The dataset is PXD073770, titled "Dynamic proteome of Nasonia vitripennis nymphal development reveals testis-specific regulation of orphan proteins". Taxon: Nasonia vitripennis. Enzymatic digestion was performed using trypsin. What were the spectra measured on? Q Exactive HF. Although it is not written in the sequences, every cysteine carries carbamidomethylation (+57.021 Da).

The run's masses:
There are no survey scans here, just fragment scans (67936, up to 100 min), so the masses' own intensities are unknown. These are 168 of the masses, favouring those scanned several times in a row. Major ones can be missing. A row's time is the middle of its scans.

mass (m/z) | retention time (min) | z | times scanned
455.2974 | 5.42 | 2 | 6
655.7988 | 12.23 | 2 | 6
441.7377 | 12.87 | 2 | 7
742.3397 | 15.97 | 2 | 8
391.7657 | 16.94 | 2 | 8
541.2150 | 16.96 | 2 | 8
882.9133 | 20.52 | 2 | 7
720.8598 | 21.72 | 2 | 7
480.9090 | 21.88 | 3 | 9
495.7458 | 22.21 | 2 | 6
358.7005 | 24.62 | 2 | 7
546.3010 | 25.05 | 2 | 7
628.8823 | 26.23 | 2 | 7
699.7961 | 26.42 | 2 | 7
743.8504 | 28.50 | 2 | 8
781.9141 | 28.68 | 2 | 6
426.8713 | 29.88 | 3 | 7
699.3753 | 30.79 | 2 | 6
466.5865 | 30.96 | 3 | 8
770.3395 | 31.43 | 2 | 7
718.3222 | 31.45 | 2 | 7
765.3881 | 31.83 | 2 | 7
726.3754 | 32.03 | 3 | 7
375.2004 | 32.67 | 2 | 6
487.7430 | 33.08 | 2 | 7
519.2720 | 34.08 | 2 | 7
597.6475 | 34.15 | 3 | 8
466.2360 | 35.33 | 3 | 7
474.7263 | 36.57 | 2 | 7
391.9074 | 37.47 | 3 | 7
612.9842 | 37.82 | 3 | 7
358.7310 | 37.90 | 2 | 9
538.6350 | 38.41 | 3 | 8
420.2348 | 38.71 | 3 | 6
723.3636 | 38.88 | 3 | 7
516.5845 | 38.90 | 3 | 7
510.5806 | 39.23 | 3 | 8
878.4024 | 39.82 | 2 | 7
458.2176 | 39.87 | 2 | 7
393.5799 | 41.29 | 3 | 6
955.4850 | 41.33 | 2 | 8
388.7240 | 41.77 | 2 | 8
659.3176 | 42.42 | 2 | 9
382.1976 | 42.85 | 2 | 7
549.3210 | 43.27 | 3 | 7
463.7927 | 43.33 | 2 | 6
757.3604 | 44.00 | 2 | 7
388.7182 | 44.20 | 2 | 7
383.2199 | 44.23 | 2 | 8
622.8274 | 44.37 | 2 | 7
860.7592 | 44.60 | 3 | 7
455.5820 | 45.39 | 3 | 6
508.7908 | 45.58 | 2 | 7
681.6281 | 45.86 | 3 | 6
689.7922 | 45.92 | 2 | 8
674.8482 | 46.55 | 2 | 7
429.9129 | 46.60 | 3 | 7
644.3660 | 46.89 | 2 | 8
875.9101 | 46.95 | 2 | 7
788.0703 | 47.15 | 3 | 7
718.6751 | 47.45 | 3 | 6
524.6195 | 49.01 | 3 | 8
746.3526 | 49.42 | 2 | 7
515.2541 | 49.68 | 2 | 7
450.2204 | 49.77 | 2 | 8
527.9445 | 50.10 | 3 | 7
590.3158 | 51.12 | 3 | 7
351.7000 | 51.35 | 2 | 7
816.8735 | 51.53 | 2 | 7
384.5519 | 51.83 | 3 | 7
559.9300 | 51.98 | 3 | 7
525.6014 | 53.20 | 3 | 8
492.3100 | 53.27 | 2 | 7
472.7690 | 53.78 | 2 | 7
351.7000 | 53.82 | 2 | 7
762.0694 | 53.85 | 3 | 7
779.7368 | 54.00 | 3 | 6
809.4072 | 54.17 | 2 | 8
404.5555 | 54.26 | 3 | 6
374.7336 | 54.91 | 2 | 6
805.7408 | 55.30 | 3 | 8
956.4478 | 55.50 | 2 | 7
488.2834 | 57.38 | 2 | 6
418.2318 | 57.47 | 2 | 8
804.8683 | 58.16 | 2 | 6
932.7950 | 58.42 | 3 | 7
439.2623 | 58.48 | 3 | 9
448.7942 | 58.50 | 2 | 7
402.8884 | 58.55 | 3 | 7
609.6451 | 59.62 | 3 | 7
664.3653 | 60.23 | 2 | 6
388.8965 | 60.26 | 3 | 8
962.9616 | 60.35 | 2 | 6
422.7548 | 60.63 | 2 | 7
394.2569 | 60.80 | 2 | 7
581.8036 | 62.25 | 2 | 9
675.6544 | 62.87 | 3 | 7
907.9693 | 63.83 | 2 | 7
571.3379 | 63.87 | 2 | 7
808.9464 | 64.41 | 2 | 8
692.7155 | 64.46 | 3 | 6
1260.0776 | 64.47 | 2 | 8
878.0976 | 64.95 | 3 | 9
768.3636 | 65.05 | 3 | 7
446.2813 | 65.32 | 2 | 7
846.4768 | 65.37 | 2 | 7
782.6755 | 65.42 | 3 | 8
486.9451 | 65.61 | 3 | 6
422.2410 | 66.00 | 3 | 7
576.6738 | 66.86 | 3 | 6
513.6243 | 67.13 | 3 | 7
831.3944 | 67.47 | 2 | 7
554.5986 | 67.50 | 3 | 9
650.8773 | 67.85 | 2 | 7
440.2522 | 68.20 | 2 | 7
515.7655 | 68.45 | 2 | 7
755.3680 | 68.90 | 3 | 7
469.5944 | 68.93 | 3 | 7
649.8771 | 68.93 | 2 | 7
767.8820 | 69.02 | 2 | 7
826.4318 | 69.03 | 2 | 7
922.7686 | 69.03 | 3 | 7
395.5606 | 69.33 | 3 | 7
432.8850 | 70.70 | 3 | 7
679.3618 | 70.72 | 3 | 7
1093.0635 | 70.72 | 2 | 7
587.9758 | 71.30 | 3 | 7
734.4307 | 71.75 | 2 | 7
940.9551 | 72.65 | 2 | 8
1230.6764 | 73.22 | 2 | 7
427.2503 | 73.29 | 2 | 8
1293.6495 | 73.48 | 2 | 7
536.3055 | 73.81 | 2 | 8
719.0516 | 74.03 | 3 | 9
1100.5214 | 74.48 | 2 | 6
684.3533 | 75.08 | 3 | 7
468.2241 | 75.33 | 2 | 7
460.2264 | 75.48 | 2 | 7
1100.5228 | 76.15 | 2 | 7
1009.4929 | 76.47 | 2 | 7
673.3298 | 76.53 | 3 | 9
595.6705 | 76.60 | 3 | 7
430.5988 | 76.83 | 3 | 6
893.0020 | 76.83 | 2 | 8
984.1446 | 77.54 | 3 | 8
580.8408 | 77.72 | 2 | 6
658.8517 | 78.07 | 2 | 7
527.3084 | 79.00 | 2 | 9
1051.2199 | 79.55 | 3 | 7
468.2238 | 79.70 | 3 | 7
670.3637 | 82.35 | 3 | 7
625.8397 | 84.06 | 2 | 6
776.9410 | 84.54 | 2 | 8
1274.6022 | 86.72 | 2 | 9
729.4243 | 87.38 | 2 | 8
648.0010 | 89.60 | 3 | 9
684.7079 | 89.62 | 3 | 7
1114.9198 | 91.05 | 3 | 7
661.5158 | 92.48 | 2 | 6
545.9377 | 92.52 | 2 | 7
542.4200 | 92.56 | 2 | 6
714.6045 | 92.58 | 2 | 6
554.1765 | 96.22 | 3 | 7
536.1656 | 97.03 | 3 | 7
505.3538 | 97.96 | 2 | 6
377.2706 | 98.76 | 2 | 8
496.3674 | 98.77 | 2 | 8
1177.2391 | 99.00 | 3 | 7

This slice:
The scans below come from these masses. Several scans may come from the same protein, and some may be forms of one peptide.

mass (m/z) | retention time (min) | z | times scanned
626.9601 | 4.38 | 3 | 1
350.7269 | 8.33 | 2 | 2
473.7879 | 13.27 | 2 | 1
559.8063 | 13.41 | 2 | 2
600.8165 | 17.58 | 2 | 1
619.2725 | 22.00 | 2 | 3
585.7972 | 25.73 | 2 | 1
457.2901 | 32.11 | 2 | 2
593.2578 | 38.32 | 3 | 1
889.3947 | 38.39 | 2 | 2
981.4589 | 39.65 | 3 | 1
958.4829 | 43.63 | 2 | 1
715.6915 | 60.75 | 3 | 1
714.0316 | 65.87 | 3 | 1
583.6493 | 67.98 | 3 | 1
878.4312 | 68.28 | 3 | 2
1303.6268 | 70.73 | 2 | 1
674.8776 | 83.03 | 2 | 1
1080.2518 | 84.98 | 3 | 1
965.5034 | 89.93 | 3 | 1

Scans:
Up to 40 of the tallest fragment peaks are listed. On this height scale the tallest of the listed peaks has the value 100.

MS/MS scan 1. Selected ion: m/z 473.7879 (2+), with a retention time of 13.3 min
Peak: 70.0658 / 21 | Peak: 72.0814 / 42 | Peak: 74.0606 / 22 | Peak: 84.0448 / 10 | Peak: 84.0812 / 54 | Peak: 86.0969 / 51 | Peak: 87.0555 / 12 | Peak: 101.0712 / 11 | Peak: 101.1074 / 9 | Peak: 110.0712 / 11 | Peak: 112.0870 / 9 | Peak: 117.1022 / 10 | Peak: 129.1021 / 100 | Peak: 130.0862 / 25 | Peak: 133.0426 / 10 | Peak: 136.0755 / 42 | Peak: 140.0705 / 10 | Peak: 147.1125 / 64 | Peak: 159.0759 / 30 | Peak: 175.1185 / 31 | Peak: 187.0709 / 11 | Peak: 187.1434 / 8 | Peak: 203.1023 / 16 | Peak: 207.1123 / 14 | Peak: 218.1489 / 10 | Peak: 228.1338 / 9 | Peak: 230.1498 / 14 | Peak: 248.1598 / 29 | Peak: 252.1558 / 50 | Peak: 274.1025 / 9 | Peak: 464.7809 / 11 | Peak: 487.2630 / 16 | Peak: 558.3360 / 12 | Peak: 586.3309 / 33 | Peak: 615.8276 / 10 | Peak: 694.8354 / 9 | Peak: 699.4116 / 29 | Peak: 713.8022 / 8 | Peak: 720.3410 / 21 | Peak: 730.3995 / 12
Assigned peaks: y1+ +K at 147.1125 | y2+ +T at 248.1598 | b5+ at 487.2630 | b6+ +V at 586.3309 | b7+ +L at 699.4116 | y1-H2O+ at 129.1021 | y1-NH3+ at 130.0862 | y2-H2O+ at 230.1498 | a6+ at 558.3360 | parent-H2O++ at 464.7809 | imm V at 72.0814 | imm T at 74.0606 | imm K-NH3 at 84.0812 | imm L/I at 86.0969 | imm K at 101.1074 | imm R-NH3 at 112.0870
Peptide: RGTTAVLTK - almost certain, 99%

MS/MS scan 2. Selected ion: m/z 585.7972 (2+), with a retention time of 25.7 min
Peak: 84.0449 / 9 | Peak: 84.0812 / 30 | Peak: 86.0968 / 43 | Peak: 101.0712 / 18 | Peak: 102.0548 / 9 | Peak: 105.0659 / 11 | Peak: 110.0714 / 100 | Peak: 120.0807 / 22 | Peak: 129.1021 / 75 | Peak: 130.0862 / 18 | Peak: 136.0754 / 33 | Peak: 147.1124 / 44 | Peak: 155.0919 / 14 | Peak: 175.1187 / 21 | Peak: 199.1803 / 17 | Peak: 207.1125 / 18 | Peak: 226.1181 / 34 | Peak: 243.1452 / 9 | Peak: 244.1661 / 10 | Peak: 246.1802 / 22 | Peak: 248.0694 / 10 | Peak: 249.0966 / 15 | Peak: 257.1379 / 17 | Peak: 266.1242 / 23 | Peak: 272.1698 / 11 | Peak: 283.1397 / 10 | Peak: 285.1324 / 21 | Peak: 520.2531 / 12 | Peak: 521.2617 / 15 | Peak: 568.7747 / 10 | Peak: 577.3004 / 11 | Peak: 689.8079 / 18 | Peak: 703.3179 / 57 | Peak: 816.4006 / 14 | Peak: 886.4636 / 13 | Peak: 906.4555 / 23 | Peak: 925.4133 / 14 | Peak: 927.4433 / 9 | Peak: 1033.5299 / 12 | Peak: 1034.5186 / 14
Assigned peaks: y1+ +K at 147.1124 | y2+ +V at 246.1802 | y8+ at 886.4636 | y9+ +F at 1033.5299 | b2+ +HF at 285.1324 | b8+ at 925.4133 | y1-H2O+ at 129.1021 | y1-NH3+ at 130.0862 | a2+ at 257.1379 | imm Q-NH3 at 84.0449 | imm K-NH3 at 84.0812 | imm Q at 101.0712 | imm H at 110.0714 | imm F at 120.0807
Peptide: HFNSPQVDVK - highly likely, 90%

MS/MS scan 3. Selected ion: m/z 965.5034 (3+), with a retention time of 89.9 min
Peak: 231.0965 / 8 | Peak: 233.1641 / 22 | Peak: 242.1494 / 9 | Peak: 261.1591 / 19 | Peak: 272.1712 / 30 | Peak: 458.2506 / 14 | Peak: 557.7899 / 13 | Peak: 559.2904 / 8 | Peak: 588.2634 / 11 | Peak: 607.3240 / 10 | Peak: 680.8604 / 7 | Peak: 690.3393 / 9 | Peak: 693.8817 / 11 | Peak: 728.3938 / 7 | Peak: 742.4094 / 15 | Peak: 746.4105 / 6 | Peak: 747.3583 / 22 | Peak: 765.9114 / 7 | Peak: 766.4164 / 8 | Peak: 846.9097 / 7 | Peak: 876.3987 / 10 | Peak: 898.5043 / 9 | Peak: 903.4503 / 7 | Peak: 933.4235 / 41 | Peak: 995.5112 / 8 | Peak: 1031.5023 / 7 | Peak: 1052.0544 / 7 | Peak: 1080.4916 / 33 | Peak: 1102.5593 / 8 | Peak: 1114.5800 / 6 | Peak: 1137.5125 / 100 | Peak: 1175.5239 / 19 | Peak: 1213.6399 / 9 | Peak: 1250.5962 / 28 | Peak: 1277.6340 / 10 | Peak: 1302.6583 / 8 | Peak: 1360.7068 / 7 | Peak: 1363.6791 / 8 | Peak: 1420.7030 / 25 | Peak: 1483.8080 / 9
Assigned peaks: no ion series assigned
Peptide: no reliable match
Seems to contain ions of: TELKQQGITDVFIGLIGFGEGMTWPR [z=3] - b2+ at 231.0965 | y2+ at 272.1712 | y3+ at 458.2506 | y5+ at 690.3393 | b6+ at 728.3938 | y6+ at 747.3583 | y7+ at 876.3987 | b8+ at 898.5043 | y8+ at 933.4235 | y9+ at 1080.4916 | b10+ at 1114.5800 | y10+ at 1137.5125 | b11+ at 1213.6399 | y11+ at 1250.5962 | b12+ at 1360.7068 | y12+ at 1363.6791 | y13+ at 1420.7030

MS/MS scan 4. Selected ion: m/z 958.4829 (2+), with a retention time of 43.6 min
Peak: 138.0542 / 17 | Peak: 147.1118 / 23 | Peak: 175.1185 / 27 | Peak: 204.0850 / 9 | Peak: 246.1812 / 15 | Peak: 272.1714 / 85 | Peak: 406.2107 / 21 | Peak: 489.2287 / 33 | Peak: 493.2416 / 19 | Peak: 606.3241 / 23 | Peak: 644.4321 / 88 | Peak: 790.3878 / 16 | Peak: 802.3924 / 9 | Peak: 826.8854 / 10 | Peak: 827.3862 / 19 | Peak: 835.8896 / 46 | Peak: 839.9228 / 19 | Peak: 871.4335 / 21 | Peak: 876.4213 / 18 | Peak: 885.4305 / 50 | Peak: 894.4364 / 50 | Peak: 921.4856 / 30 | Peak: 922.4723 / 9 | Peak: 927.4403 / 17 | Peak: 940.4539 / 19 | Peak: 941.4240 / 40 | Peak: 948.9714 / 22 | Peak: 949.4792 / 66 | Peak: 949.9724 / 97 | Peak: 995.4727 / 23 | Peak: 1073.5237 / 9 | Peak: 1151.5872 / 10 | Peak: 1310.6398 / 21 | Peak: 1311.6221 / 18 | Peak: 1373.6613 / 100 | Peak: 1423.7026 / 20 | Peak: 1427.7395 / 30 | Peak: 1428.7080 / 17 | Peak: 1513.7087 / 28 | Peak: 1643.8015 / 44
Assigned peaks: y1+ +K at 147.1118 | y2+ +V at 246.1812 | y3+ +C at 406.2107 | y4+ +S at 493.2416 | y5+ +L at 606.3241 | y8+ +PYE at 995.4727 | y9+ +R at 1151.5872 | y11+ +YI at 1427.7395 | y13+ +TD at 1643.8015 | y15++ +GS at 894.4364 | b5+ at 489.2287 | b8+ +YIR at 921.4856 | b11+ +PYE at 1310.6398 | b12+ +L at 1423.7026 | b14++ +SC at 835.8896 | b15++ +V at 885.4305 | b14-H2O++ at 826.8854 | b14-NH3++ at 827.3862 | b15-H2O++ at 876.4213 | parent-H2O++ at 949.4792 | parent-NH3++ at 949.9724
Peptide: KGSTDYIRPYELSCVK - almost certain, 99%

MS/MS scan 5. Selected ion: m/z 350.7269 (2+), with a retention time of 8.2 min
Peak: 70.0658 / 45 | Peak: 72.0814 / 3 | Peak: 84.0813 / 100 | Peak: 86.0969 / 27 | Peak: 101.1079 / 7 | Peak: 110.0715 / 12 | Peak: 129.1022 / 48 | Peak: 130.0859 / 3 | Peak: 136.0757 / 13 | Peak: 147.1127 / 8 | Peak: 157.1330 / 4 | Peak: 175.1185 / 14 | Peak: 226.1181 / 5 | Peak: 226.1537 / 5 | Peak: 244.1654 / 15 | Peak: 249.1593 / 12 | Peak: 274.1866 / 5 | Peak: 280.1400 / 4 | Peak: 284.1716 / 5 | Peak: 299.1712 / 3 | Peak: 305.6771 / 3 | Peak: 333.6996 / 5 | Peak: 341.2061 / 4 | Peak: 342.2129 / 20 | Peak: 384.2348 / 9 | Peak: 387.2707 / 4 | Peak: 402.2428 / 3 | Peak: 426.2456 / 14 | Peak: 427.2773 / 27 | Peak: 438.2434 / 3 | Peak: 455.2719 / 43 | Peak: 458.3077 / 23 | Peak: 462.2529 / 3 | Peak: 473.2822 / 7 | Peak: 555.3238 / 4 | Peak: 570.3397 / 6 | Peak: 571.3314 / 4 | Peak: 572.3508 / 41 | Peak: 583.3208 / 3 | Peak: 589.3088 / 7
Assigned peaks: y1+ +R at 175.1185 | y4+ +LGL at 458.3077 | y6+ +GG at 572.3508 | y6-NH3+ at 555.3238 | b3-NH3+ at 226.1181 | a1+ at 101.1079 | parent-NH3++ at 342.2129 | imm K-NH3 at 84.0813 | imm L/I at 86.0969
Peptide: KGGLGLR - about even, 45%

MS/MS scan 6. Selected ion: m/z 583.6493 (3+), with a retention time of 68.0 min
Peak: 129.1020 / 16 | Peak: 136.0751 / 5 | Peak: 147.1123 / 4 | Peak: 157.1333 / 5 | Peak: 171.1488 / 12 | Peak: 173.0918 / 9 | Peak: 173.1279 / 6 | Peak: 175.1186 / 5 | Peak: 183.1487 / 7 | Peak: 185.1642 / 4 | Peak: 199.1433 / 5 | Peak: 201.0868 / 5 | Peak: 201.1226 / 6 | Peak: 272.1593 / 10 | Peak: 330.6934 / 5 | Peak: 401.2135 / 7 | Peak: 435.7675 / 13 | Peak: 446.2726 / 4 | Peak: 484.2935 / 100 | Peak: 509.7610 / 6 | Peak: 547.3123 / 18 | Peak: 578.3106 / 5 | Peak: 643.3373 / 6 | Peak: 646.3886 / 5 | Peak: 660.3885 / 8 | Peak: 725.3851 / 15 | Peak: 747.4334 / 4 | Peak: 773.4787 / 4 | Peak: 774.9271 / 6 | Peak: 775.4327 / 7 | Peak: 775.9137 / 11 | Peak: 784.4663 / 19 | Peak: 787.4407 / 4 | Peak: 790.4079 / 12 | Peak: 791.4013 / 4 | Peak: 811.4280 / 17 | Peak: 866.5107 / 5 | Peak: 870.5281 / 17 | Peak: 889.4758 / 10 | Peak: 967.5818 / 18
Assigned peaks: y1+ +R at 175.1186 | y3+ +PE at 401.2135 | y5+ +LE at 643.3373 | y6+ +F at 790.4079 | y7+ +V at 889.4758 | y13++ at 774.9271 | b2+ +AE at 201.0868 | a2+ at 173.0918 | y13++ M+1 at 775.4327
Peptide: AEPLAQHLVFLEPER - highly likely, 90%

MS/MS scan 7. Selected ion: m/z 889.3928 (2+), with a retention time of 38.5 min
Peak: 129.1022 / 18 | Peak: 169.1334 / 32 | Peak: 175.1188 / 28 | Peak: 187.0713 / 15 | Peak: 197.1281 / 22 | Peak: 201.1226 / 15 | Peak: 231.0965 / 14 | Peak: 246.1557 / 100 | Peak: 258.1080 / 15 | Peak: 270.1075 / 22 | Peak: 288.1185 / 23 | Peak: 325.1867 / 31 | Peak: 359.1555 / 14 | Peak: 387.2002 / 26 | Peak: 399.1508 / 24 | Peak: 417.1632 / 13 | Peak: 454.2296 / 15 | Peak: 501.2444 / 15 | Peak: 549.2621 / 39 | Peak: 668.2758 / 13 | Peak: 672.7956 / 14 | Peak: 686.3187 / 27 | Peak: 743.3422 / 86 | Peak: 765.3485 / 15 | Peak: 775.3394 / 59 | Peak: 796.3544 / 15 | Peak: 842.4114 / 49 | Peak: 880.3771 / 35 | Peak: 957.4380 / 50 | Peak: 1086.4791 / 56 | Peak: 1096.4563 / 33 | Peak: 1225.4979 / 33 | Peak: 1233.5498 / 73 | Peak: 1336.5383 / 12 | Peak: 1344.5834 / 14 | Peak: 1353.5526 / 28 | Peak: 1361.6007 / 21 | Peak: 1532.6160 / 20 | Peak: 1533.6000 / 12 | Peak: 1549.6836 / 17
Assigned peaks: y1+ +R at 175.1188 | y2+ +A at 246.1557 | y5+ +STD at 549.2621 | y6+ +H at 686.3187 | y7+ +G at 743.3422 | y8+ +V at 842.4114 | y9+ +D at 957.4380 | y10+ +E at 1086.4791 | y11+ +F at 1233.5498 | y12+ +Q at 1361.6007 | y14++ +TE at 796.3544 | b2+ +DA at 187.0713 | b3+ +T at 288.1185 | b4+ +E at 417.1632 | b14+ at 1532.6160 | y12-NH3+ at 1344.5834 | y12-NH3++ at 672.7956 | b3-H2O+ at 270.1075 | b4-H2O+ at 399.1508 | parent-H2O++ at 880.3771 | TE internal at 231.0965 | EQ internal at 258.1080 | TEQ internal at 359.1555
Peptide: DATEQFEDVGHSTDAR - highly likely, 90%
Likely also present: EVPVQESEDTYNPDR [z=2] - y3+ at 387.2002 | y4+ at 501.2444 | y6+ at 765.3485 | y9+ at 1096.4563 | y10+ at 1225.4979 | y11+ at 1353.5526 | y13+ at 1549.6836

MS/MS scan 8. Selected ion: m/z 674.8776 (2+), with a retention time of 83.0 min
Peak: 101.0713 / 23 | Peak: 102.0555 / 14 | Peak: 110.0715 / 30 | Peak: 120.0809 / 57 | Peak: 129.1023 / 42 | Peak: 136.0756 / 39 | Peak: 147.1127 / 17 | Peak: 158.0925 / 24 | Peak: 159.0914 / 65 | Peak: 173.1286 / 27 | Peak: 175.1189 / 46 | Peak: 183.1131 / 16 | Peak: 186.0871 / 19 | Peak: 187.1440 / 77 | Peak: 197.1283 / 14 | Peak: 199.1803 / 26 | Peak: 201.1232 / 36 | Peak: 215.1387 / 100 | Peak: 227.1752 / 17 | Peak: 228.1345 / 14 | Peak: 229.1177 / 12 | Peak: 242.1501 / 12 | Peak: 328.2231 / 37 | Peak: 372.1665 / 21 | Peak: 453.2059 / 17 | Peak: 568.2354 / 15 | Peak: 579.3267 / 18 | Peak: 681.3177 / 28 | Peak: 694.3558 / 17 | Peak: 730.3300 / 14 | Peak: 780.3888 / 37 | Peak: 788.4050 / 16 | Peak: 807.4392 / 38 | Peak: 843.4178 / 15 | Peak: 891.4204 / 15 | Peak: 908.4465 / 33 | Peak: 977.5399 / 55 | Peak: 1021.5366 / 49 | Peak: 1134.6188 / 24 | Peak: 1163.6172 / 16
Assigned peaks: y1+ +R at 175.1189 | y3+ +YD at 453.2059 | y4+ +D at 568.2354 | y5+ +L at 681.3177 | y6+ +V at 780.3888 | y7+ +Q at 908.4465 | y8+ +L at 1021.5366 | y9+ +L at 1134.6188 | b2+ +TL at 215.1387 | b3+ +L at 328.2231 | y1-NH3+ at 158.0925 | y7-NH3+ at 891.4204 | b2-H2O+ at 197.1283 | a2+ at 187.1440 | LL-CO internal at 199.1803 | LD-CO internal at 201.1232 | LL internal at 227.1752 | QV internal at 228.1345 | LD internal at 229.1177 | LQ internal at 242.1501 | imm Q at 101.0713 | imm Y at 136.0756
Peptide: TLLLQVLDYDR - almost certain, 99%

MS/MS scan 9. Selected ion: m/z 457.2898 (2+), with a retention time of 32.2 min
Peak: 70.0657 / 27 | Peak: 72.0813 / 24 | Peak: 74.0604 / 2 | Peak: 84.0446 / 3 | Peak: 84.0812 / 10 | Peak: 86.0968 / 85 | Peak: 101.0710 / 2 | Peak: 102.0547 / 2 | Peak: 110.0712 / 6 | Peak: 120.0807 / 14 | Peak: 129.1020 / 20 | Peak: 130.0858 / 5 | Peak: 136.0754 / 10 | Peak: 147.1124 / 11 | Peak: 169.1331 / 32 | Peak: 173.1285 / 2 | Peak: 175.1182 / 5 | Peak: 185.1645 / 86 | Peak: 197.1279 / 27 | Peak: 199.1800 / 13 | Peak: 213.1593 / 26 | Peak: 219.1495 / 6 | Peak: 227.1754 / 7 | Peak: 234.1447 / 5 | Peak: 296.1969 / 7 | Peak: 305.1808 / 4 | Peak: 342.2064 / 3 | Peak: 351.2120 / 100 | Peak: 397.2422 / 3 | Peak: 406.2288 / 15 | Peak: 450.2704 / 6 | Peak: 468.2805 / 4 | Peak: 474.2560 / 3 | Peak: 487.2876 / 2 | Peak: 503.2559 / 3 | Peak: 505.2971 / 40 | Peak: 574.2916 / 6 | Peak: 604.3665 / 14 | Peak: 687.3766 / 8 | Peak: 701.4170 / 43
Assigned peaks: y1+ +K at 147.1124 | y2+ +S at 234.1447 | y3+ +A at 305.1808 | y4+ +T at 406.2288 | y5+ +V at 505.2971 | y6+ +V at 604.3665 | y7+ +P at 701.4170 | y7++ at 351.2120 | b2+ +IV at 213.1593 | y1-H2O+ at 129.1020 | y1-NH3+ at 130.0858 | y5-H2O+ at 487.2876 | y7-H2O++ at 342.2064 | a2+ at 185.1645 | VP-CO internal at 169.1331 | VP internal at 197.1279 | VPV internal at 296.1969 | PVVT internal at 397.2422 | PVVTA internal at 468.2805 | imm P at 70.0657 | imm V at 72.0813 | imm T at 74.0604 | imm K-NH3 at 84.0812 | imm L/I at 86.0968
Peptide: IVPVVTASK - almost certain, 99%

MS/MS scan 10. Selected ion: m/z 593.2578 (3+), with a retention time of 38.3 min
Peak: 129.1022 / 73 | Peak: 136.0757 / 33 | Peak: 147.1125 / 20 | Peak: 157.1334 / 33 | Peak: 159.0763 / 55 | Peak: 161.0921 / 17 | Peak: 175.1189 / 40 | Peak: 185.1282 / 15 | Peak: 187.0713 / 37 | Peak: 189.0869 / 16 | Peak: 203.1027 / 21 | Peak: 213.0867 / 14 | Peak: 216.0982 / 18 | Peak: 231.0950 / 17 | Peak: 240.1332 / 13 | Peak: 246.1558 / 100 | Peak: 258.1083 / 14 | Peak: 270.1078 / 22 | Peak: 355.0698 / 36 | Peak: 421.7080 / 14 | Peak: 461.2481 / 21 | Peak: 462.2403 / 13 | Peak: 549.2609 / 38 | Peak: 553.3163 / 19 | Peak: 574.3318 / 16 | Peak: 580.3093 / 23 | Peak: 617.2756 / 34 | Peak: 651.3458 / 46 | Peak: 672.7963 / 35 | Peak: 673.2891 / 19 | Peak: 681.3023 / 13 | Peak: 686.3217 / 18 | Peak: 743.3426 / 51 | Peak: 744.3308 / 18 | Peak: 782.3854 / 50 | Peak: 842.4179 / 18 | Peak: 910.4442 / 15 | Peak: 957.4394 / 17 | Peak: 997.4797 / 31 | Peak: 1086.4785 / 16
Same neutral mass as scan 7, in a different charge state and at about the same time. Shared peaks include scan 7's y1+, y2+, y5+, y6+, y7+, y8+, y9+ and y10+.
Assigned peaks: y1+ +R at 175.1189 | y2+ +A at 246.1558 | y5+ +STD at 549.2609 | y6+ +H at 686.3217 | y7+ +G at 743.3426 | y8+ +V at 842.4179 | y8++ at 421.7080 | y9+ +D at 957.4394 | y10+ +E at 1086.4785 | y11++ +F at 617.2756 | y12++ +Q at 681.3023 | b2+ +DA at 187.0713 | y12-NH3++ at 672.7963 | b3-H2O+ at 270.1078 | a2+ at 159.0763 | ST-CO internal at 161.0921 | ST internal at 189.0869 | TE-CO internal at 203.1027 | TE-H2O internal at 213.0867 | TE internal at 231.0950 | EQ internal at 258.1083
Peptide: DATEQFEDVGHSTDAR - almost certain, 99%

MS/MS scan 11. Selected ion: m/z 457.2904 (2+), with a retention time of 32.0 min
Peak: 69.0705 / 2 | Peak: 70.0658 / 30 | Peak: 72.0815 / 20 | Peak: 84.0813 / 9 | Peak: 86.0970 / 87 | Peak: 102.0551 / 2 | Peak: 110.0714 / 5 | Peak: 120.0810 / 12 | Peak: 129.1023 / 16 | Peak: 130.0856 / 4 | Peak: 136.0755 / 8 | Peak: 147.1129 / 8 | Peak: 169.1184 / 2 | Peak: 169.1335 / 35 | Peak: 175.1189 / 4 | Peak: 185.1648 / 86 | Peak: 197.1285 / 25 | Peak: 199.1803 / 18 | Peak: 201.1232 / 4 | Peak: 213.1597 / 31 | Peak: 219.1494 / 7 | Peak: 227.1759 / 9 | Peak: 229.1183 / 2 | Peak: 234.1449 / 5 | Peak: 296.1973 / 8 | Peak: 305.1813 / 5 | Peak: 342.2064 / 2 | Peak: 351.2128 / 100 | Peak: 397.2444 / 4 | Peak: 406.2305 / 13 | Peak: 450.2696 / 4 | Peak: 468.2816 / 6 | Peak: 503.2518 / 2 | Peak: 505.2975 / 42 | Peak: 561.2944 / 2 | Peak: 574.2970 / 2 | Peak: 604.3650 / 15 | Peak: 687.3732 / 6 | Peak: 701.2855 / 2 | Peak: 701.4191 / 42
The same precursor as scan 9 and at about the same time. Shared peaks include scan 9's y1+, y2+, y3+, y4+, y5+, y6+, y7+ and y7++.
Assigned peaks: y1+ +K at 147.1129 | y2+ +S at 234.1449 | y3+ +A at 305.1813 | y4+ +T at 406.2305 | y5+ +V at 505.2975 | y6+ +V at 604.3650 | y7+ +P at 701.4191 | y7++ at 351.2128 | b2+ +IV at 213.1597 | y1-H2O+ at 129.1023 | y1-NH3+ at 130.0856 | y7-H2O++ at 342.2064 | a2+ at 185.1648 | VP-CO internal at 169.1335 | VP internal at 197.1285 | VT internal at 201.1232 | VPV internal at 296.1973 | PVVT internal at 397.2444 | PVVTA internal at 468.2816 | imm P at 70.0658 | imm V at 72.0815 | imm K-NH3 at 84.0813 | imm L/I at 86.0970
Peptide: IVPVVTASK - almost certain, 99%

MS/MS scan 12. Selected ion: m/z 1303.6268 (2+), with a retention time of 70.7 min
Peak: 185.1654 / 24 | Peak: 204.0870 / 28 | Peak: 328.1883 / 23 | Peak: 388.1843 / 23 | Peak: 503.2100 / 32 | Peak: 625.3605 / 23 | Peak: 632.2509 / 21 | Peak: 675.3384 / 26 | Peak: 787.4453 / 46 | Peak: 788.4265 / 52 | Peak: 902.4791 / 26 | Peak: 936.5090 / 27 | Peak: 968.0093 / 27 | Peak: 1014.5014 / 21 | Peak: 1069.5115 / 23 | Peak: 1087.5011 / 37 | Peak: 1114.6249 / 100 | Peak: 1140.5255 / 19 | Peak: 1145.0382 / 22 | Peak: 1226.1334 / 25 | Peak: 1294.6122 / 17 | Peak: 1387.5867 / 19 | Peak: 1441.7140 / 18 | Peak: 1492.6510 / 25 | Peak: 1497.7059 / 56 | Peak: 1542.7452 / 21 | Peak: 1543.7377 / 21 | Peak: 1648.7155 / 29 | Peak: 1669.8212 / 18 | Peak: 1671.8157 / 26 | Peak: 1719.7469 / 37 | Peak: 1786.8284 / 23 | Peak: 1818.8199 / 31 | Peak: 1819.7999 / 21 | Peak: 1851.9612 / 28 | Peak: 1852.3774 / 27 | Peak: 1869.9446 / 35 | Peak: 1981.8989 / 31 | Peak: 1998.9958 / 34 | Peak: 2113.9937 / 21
Assigned peaks: no ion series assigned
Peptide: unknown

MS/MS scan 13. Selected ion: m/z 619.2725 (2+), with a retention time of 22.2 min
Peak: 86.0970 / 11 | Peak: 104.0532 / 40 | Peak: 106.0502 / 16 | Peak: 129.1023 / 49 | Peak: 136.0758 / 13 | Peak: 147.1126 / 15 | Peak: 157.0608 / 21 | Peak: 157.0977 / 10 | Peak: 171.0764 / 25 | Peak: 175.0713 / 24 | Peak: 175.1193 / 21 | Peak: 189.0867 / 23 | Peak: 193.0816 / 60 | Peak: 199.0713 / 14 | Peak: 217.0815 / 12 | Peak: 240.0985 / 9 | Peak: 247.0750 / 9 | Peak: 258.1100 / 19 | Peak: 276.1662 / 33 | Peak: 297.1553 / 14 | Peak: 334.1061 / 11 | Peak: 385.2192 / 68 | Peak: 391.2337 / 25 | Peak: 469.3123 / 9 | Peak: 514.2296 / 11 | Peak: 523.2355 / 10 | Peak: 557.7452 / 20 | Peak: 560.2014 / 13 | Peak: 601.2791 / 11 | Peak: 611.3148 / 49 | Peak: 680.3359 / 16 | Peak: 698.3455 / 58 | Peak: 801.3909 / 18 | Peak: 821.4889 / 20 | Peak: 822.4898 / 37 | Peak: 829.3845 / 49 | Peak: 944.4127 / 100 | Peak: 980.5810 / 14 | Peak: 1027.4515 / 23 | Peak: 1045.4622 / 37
Assigned peaks: y1+ +S at 106.0502 | y2+ +S at 193.0816 | b3+ +RVE at 385.2192 | b5+ +PE at 611.3148 | b6+ +S at 698.3455 | b7+ +M at 829.3845 | b8+ +D at 944.4127 | b9+ +T at 1045.4622 | b9++ at 523.2355 | y2-H2O+ at 175.0713 | b5-H2O++ at 297.1553 | b6-H2O+ at 680.3359 | b9-H2O+ at 1027.4515 | b9-H2O++ at 514.2296 | b10-H2O++ at 557.7452 | a7+ at 801.3909 | TS-H2O internal at 171.0764 | TS internal at 189.0867 | ES-H2O internal at 199.0713 | ES internal at 217.0815 | MD internal at 247.0750 | SMD internal at 334.1061 | PESMD internal at 560.2014 | imm M at 104.0532
Peptide: RVEPESMDTSS - almost certain, 99%

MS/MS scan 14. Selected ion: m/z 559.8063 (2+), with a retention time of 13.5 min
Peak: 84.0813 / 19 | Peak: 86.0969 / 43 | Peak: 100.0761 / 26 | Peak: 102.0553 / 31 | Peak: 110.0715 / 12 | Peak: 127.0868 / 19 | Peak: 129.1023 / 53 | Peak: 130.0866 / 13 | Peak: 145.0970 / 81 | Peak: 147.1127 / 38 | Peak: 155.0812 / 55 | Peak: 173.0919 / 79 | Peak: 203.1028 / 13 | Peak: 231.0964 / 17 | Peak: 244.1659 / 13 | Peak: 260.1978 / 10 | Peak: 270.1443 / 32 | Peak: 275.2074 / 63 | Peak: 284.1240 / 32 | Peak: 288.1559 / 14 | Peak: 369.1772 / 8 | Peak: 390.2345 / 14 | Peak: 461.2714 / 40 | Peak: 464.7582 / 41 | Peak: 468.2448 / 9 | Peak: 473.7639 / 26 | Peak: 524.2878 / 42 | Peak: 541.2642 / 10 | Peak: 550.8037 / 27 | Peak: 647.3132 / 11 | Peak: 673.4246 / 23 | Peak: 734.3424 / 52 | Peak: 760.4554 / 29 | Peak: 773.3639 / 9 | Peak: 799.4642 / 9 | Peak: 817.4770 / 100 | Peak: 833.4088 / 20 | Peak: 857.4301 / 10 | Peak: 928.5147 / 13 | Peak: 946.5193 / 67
Assigned peaks: y1+ +K at 147.1127 | y2+ +K at 275.2074 | y3+ +D at 390.2345 | y4+ +A at 461.2714 | y6+ +IV at 673.4246 | y7+ +S at 760.4554 | y8+ +G at 817.4770 | y9+ +E at 946.5193 | y9++ at 473.7639 | y10++ +T at 524.2878 | b2+ +AT at 173.0919 | y1-H2O+ at 129.1023 | y1-NH3+ at 130.0866 | y8-H2O+ at 799.4642 | y9-H2O+ at 928.5147 | y9-H2O++ at 464.7582 | b2-H2O+ at 155.0812 | b3-H2O+ at 284.1240 | b6-H2O+ at 541.2642 | a2+ at 145.0970 | parent-H2O++ at 550.8037 | TE-CO internal at 203.1028 | TE internal at 231.0964 | imm K-NH3 at 84.0813 | imm L/I at 86.0969 | imm E at 102.0553
Peptide: ATEGSIVADKK - almost certain, 99%

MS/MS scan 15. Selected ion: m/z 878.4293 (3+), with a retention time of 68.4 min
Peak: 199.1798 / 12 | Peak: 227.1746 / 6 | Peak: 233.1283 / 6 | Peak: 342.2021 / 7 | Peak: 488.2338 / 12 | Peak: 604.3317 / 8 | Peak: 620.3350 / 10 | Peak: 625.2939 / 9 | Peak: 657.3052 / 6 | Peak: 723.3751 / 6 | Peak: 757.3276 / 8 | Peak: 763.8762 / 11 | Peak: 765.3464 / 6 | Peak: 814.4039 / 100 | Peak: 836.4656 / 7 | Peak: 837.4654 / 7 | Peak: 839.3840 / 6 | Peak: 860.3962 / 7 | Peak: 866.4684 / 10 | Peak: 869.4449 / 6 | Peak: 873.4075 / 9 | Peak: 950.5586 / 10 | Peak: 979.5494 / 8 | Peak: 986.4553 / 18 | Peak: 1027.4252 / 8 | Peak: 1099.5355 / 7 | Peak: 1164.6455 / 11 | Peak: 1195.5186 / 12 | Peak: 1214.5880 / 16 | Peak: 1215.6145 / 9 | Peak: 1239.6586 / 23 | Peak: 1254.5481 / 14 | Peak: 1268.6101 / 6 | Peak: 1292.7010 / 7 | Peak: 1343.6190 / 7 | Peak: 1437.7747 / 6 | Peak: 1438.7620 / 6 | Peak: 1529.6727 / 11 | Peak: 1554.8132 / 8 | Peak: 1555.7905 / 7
Assigned peaks: no ion series assigned
Peptide: unassigned
Seems to contain ions of: LLDAEDIFVDHPDEK [z=2] - b2+ at 227.1746 | b3+ at 342.2021 | y4+ at 488.2338 | y5+ at 625.2939 | b6+ at 657.3052 | y7+ at 839.3840 | y8+ at 986.4553 | y9+ at 1099.5355 | b11+ at 1268.6101 | y11+ at 1343.6190 | y13+ at 1529.6727

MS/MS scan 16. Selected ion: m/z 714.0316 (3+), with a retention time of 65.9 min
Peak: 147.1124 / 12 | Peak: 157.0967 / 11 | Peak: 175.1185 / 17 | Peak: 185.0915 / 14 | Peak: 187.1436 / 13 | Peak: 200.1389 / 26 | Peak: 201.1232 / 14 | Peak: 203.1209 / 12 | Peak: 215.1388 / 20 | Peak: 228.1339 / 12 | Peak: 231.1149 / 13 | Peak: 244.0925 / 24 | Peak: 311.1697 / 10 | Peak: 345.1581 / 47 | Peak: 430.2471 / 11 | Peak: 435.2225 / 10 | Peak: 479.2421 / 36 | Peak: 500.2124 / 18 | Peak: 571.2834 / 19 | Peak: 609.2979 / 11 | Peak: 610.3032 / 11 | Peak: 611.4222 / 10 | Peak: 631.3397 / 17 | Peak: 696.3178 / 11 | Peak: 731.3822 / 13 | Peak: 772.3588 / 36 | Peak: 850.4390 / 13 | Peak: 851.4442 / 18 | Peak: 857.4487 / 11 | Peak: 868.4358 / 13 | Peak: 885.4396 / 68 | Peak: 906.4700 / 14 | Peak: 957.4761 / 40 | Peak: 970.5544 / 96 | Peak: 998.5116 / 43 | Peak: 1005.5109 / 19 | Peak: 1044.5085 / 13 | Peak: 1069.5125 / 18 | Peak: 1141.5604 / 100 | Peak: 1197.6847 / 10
Assigned peaks: no ion series assigned
Peptide: no peptide assigned

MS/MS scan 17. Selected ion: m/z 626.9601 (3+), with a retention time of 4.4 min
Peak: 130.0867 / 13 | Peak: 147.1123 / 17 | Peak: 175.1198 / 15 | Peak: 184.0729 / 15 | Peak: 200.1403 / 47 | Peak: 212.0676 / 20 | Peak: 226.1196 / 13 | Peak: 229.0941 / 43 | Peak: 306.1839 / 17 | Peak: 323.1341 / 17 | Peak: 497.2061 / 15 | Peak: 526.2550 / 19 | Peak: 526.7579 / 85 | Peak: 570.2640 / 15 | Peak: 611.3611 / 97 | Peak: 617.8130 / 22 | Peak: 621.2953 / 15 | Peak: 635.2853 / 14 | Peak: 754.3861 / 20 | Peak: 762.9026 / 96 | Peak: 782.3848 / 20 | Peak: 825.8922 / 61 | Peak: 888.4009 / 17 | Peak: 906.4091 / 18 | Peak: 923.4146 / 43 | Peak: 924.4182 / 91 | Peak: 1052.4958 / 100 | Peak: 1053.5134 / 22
Assigned peaks: y1+ +R at 175.1198 | y5+ at 611.3611 | y5++ at 306.1839 | y13++ at 782.3848 | y14++ +S at 825.8922 | b2+ +NN at 229.0941 | b2-NH3+ at 212.0676 | b9-NH3++ at 497.2061 | parent-NH3+++ at 621.2953
Peptide: NNSADKENHEEPPNKR - highly likely, 90%

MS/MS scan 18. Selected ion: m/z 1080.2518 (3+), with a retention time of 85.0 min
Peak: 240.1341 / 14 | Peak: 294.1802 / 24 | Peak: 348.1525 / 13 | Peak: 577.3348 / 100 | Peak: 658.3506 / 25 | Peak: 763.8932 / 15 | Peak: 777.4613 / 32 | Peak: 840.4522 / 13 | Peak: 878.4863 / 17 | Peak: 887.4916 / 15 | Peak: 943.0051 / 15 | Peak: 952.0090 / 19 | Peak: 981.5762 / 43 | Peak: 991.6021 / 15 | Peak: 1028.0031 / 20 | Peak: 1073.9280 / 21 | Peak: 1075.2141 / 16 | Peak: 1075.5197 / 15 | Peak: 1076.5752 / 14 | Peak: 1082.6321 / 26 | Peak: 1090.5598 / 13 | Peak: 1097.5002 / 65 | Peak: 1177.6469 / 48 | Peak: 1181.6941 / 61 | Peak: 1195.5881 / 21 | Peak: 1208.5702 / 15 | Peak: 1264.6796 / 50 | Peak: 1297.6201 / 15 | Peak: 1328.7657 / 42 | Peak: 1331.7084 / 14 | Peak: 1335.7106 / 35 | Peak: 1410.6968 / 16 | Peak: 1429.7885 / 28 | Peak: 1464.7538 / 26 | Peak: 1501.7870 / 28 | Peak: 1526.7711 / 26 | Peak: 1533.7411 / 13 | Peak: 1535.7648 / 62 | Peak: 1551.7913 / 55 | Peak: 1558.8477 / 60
Assigned peaks: no ion series assigned
Peptide: no peptide assigned

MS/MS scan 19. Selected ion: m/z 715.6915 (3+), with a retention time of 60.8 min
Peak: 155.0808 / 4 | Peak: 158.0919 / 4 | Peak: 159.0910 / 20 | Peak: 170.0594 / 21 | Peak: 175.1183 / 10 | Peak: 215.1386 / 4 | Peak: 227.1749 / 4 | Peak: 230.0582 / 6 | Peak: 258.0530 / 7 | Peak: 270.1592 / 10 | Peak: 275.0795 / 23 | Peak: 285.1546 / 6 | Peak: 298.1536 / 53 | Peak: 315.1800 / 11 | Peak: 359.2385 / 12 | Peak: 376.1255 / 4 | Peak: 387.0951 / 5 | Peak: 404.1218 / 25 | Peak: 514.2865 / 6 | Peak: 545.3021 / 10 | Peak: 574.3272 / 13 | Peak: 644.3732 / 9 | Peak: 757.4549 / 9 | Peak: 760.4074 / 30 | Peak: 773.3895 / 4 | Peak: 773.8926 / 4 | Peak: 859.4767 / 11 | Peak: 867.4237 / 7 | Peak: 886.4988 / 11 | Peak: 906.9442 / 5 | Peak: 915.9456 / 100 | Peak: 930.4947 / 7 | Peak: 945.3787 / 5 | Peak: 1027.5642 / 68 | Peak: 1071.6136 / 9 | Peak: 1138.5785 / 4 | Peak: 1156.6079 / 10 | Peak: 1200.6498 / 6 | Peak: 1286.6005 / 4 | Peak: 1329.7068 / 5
Assigned peaks: y1+ +R at 175.1183 | y3+ +AI at 359.2385 | y5+ +AD at 545.3021 | y6+ +V at 644.3732 | y7+ +L at 757.4549 | y8+ +E at 886.4988 | y10+ +GK at 1071.6136 | y11+ +E at 1200.6498 | y12+ +E at 1329.7068 | y14++ +SE at 773.3895 | y16++ +GM at 867.4237 | y17++ +P at 915.9456 | b2+ +WK at 315.1800 | b2++ at 158.0919 | y17-H2O++ at 906.9442 | b2-NH3+ at 298.1536 | PG internal at 155.0808 | imm W at 159.0910 | y14++ M+1 at 773.8926
Peptide: WKPGMSEEEGKELVADAIR - almost certain, 99%
Likely also present: CNEPAVWSQLAR [z=2] - b2+ at 275.0795 | b3+ at 404.1218 | y5+ at 574.3272 | y6+ at 760.4074 | y7+ at 859.4767 | y9+ at 1027.5642 | y10+ at 1156.6079

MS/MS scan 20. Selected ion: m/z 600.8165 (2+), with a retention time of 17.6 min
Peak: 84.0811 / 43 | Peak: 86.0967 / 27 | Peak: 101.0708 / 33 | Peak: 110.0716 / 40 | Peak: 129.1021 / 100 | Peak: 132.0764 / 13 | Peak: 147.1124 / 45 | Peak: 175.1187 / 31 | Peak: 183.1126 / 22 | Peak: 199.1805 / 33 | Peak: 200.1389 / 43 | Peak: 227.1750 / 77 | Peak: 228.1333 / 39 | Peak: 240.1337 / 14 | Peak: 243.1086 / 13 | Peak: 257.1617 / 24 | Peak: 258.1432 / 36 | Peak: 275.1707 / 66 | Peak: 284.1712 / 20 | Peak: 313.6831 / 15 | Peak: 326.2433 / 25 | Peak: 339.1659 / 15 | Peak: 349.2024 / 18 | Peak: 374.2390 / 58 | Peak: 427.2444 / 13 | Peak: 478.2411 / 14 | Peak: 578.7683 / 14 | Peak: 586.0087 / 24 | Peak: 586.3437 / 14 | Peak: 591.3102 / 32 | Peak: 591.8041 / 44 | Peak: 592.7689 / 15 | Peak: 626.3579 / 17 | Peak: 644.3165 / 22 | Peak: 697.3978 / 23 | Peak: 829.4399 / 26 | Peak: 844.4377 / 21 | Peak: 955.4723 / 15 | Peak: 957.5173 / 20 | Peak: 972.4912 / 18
Assigned peaks: no ion series assigned
Peptide: none found

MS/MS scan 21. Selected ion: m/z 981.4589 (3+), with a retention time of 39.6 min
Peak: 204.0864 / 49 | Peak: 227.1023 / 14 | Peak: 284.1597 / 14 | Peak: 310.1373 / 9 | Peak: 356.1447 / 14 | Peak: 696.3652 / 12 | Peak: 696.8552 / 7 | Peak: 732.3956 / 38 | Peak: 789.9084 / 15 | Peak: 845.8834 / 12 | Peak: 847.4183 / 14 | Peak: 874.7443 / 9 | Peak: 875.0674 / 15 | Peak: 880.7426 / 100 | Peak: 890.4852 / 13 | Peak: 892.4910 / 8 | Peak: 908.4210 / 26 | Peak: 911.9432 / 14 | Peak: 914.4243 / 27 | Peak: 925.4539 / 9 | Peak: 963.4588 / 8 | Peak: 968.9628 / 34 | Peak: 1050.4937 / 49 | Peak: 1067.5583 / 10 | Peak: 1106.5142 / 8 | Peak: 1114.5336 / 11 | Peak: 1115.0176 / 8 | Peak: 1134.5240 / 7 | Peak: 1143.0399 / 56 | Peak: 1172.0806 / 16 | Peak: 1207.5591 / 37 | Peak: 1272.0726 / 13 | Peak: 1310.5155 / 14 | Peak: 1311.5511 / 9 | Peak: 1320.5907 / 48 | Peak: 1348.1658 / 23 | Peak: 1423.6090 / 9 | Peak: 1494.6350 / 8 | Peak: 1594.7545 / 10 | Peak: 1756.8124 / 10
Assigned peaks: no ion series assigned
Peptide: not identified

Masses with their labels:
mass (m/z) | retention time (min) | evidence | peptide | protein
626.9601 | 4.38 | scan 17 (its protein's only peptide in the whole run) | NNSADKENHEEPPNKR | SAM domain-containing protein (A0A7M7QMZ9) (rests on one peptide)
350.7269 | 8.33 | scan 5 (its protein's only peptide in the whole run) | KGGLGLR (only a guess) | Colicin E3-like ribonuclease domain-containing protein (A0A7M7QIC8), if the peptide is right (rests on one peptide)
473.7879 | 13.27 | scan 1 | RGTTAVLTK | Proteasome subunit beta (A0A7M7G7V8)
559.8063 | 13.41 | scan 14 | ATEGSIVADKK | Proteasome subunit beta (A0A7M7G7V8)
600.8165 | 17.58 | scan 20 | not assigned | -
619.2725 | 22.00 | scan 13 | RVEPESMDTSS | Proteasome subunit beta (A0A7M7G7V8)
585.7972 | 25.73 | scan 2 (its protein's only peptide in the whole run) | HFNSPQVDVK | N-acetyltransferase domain-containing protein (A0A7M7G6A8) (rests on one peptide)
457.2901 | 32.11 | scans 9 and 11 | IVPVVTASK | Proteasome subunit beta (A0A7M7G7V8)
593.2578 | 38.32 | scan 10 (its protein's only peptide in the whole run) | DATEQFEDVGHSTDAR | Cytochrome b5 (A0A7M7LJ52) (rests on one peptide)
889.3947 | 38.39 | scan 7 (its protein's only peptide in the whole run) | DATEQFEDVGHSTDAR | Cytochrome b5 (A0A7M7LJ52) (rests on one peptide)
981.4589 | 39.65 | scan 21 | not assigned | -
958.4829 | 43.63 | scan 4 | KGSTDYIRPYELSCVK | Proteasome subunit beta (A0A7M7G7V8)
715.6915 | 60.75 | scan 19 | WKPGMSEEEGKELVADAIR | Proteasome subunit beta (A0A7M7G7V8)
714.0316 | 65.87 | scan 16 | not assigned | -
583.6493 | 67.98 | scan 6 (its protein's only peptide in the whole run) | AEPLAQHLVFLEPER | Cytochrome P450 (A0A7M7Q623) (rests on one peptide)
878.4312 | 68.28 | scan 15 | not assigned | -
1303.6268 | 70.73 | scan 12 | not assigned | -
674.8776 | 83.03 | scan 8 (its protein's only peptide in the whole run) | TLLLQVLDYDR | C2 domain-containing protein (A0A7M7T6L4) (rests on one peptide)
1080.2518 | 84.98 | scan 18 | not assigned | -
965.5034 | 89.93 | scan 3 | not assigned | -

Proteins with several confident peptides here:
- Scans 1, 4, 9, 11, 13, 14 and 19: 6 peptides of Proteasome subunit beta (100121398, A0A7M7G7V8). These scans cover residues 59-69, 112-120, 181-199, 219-234, 245-253 and 267-277 of its 277 residues.